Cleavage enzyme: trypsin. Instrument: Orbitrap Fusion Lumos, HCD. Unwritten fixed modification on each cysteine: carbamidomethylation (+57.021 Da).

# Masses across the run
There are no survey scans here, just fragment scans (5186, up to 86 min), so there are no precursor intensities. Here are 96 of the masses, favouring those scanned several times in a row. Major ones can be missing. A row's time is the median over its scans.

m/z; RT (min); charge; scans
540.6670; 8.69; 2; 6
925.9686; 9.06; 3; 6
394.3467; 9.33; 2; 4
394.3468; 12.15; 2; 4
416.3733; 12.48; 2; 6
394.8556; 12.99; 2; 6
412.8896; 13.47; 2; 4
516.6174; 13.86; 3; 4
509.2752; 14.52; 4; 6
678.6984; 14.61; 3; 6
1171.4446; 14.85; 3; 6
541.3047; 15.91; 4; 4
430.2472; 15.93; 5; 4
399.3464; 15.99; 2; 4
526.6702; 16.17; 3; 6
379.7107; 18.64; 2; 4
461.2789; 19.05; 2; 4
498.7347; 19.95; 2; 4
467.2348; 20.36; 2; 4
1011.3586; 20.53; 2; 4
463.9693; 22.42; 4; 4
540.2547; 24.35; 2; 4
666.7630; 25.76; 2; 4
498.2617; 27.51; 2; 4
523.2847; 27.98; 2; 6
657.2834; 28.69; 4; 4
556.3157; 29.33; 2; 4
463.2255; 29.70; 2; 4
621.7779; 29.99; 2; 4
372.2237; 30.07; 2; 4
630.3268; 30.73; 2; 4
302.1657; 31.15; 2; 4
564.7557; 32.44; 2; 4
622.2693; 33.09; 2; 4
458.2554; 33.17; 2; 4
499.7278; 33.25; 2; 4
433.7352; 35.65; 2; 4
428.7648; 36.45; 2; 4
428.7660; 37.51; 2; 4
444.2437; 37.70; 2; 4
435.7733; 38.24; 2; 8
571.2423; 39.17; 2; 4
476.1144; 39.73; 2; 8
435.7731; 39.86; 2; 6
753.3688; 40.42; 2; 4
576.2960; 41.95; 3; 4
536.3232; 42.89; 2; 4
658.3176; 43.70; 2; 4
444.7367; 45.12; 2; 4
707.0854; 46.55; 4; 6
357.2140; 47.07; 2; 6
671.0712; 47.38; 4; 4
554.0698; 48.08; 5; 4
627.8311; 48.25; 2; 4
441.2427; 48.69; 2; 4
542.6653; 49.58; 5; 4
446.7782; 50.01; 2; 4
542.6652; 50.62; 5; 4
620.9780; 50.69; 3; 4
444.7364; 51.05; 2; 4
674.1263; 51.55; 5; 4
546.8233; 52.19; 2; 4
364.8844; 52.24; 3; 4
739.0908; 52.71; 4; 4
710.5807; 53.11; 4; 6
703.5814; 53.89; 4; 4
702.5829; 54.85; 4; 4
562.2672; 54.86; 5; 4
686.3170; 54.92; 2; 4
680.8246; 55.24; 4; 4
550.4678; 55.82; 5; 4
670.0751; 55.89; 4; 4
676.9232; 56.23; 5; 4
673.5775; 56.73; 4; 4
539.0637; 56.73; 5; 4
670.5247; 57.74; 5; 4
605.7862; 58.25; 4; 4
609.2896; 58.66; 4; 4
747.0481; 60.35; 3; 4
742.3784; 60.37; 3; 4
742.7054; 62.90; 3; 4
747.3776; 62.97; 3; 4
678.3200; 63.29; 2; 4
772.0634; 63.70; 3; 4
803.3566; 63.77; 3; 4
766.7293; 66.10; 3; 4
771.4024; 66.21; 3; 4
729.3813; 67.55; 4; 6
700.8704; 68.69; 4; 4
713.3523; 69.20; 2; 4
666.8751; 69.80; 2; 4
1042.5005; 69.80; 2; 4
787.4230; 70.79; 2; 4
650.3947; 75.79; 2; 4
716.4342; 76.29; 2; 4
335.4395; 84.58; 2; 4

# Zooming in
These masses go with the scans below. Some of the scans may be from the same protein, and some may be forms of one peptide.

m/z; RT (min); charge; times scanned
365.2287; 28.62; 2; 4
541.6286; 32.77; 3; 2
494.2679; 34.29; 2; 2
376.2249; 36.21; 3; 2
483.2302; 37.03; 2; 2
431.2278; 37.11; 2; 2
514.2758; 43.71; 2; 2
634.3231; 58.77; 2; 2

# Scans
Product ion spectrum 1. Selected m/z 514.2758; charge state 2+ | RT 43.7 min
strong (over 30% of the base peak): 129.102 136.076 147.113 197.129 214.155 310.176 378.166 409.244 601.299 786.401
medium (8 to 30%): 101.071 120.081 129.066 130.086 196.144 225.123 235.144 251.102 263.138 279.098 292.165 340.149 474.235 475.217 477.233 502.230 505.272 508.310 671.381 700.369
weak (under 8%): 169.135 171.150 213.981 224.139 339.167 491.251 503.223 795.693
Putative IDs:
* QIDYVVYK: 0.99
Matched peaks: a_1 101.071, y_1-H2O 129.102, y_1-NH3 130.086, immonium Y 136.076, y_1 147.113, a_2 214.155, b_2-H2O 224.139, b_2-NH3 225.123, int YV-CO 235.144, int DY-CO 251.102, int YV 263.138, int DY 279.098, y_2-H2O 292.165, y_2 310.176, b_3-H2O 339.167, b_3-NH3 340.149, int DYV 378.166, y_3 409.244, int DYVV 477.233, int IDYV 491.251, b_4-H2O 502.230, precursor-H2O++ 505.272, y_4 508.310, b_5-H2O 601.299, y_5 671.381, b_6-H2O 700.369, y_6 786.401

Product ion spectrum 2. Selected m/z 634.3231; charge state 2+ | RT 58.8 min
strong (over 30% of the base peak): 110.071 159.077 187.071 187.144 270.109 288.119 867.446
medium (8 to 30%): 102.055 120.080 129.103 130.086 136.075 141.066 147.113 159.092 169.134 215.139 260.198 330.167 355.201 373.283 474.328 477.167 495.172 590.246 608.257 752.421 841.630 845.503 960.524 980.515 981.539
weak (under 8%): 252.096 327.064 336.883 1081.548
Putative IDs:
* GETIDYDTLIK: 0.99
Matched peaks: immonium E 102.055, y_1-H2O 129.103, y_1-NH3 130.086, immonium Y 136.075, y_1 147.113, a_2 159.077, b_2 187.071, int TI-CO 187.144, int TI 215.139, y_2 260.198, b_3-H2O 270.109, b_3 288.119, int TID 330.167, y_3 373.283, y_4 474.328, int DYDT 495.172, y_6 752.421, y_7 867.446

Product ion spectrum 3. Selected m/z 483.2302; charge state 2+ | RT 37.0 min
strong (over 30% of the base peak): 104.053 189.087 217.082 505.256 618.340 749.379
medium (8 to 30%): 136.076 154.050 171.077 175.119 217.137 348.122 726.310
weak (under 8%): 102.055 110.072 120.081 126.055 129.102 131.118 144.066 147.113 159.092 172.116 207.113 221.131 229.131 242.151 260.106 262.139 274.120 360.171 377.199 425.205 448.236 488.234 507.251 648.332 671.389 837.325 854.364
Putative IDs:
* SEMLGAMAR: 0.98
Matched peaks: immonium E 102.055, immonium M 104.053, y_1 175.119, a_2 189.087, b_2 217.082, y_2-NH3 229.131, int LGA 242.151, int GAM 260.106, b_3 348.122, y_3-NH3 360.171, y_3 377.199, y_4 448.236, y_5-NH3 488.234, y_5 505.256, y_6 618.340, y_7 749.379

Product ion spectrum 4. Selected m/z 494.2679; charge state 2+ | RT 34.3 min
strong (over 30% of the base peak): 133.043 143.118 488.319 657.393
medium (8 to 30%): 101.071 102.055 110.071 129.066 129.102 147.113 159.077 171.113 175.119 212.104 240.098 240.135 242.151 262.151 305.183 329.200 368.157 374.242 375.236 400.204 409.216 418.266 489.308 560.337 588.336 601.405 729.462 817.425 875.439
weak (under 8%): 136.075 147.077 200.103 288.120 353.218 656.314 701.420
Putative IDs:
* GICPAALGTK: 0.99
Matched peaks: y_1-H2O 129.102, immonium C(cam) 133.043, a_2 143.118, y_1 147.113, b_2 171.113, int PAA 240.135, int ALG 242.151, y_3 305.183, y_7++ 329.200, int PAAL 353.218, y_8++ 409.216, y_4 418.266, y_5 489.308, y_6 560.337, y_7 657.393, y_8 817.425

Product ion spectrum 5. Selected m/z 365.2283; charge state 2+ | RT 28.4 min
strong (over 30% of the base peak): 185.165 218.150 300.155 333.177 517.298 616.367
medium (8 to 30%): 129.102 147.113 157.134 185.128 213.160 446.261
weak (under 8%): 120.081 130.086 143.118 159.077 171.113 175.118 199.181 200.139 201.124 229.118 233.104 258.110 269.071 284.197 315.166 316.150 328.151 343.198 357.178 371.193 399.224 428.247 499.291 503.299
Putative IDs:
* LVAIDAK: 0.99
Matched peaks: y_1-H2O 129.102, y_1-NH3 130.086, int VA-CO 143.118, y_1 147.113, int AI-CO 157.134, int VA 171.113, int AI 185.128, a_2 185.165, y_2-H2O 200.139, y_2-NH3 201.124, b_2 213.160, y_2 218.150, int ID 229.118, b_3 284.197, int AID 300.155, y_3-H2O 315.166, y_3-NH3 316.150, y_3 333.177, int AIDA 371.193, int VAID 399.224, y_4-H2O 428.247, y_4 446.261, y_5-H2O 499.291, y_5 517.298, y_6 616.367

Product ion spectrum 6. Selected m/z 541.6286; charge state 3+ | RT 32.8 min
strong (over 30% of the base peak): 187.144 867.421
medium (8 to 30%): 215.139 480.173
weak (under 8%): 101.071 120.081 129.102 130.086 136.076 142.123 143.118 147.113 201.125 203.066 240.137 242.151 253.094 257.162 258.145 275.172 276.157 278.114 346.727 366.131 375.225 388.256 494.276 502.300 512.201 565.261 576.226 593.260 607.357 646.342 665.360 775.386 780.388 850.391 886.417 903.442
Putative IDs:
* VKHD[Methyl]IIQEGDVVEK: 0.65
* VK[Methyl]HDIIQEGDVVEK: 0.25
These differ only in where the modification sits.
Matched peaks under the best match: immonium Q 101.071, y_1-H2O 129.102, y_1-NH3 130.086, y_1 147.113, y_2-H2O 258.145, y_2 276.157, y_3 375.225, b_4 494.276, b_5 607.357, y_6 646.342, b_12-H2O++ 665.360, y_7 775.386, y_8-NH3 886.417, y_8 903.442

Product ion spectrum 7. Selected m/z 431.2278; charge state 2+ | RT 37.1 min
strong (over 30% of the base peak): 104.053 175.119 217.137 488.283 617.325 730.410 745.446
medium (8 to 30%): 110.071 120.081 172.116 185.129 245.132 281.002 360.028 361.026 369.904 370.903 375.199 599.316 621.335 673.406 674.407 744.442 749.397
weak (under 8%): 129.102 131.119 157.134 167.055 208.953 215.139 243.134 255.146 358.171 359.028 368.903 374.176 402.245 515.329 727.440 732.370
Putative IDs:
* MLEIAER: 0.99
Matched peaks: immonium M 104.053, int IA-CO 157.134, y_1 175.119, int IA 185.129, int LE-CO 215.139, a_2 217.137, int LE 243.134, b_2 245.132, y_3-NH3 358.171, b_3 374.176, y_3 375.199, y_4 488.283, y_5-H2O 599.316, y_5 617.325, y_6 730.410

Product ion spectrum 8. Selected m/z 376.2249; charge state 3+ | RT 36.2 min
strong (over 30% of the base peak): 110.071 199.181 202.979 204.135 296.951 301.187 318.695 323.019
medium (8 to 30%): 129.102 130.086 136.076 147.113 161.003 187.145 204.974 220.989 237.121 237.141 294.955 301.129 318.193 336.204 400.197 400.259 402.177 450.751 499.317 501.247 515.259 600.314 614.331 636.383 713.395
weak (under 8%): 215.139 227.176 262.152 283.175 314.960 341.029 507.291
Putative IDs:
* ILTYHVVPGK: 0.99
Matched peaks: immonium H 110.071, y_1-H2O 129.102, y_1-NH3 130.086, immonium Y 136.076, y_1 147.113, int LT-CO 187.145, a_2 199.181, y_2 204.135, int LT 215.139, b_2 227.176, y_3-H2O 283.175, int YH 301.129, y_3 301.187, y_6++ 318.695, int HVV 336.204, int YHV 400.197, y_4 400.259, int TYH 402.177, y_8++ 450.751, int TYHV 501.247, y_9++ 507.291, int LTYH 515.259, y_6 636.383

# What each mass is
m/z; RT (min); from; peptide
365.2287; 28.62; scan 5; LVAIDAK
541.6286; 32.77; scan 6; VKHD[Methyl]IIQEGDVVEK (site uncertain)
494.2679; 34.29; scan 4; GICPAALGTK
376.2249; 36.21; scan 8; ILTYHVVPGK
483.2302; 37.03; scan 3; SEMLGAMAR
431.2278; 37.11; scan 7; MLEIAER
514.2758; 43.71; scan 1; QIDYVVYK
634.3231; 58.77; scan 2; GETIDYDTLIK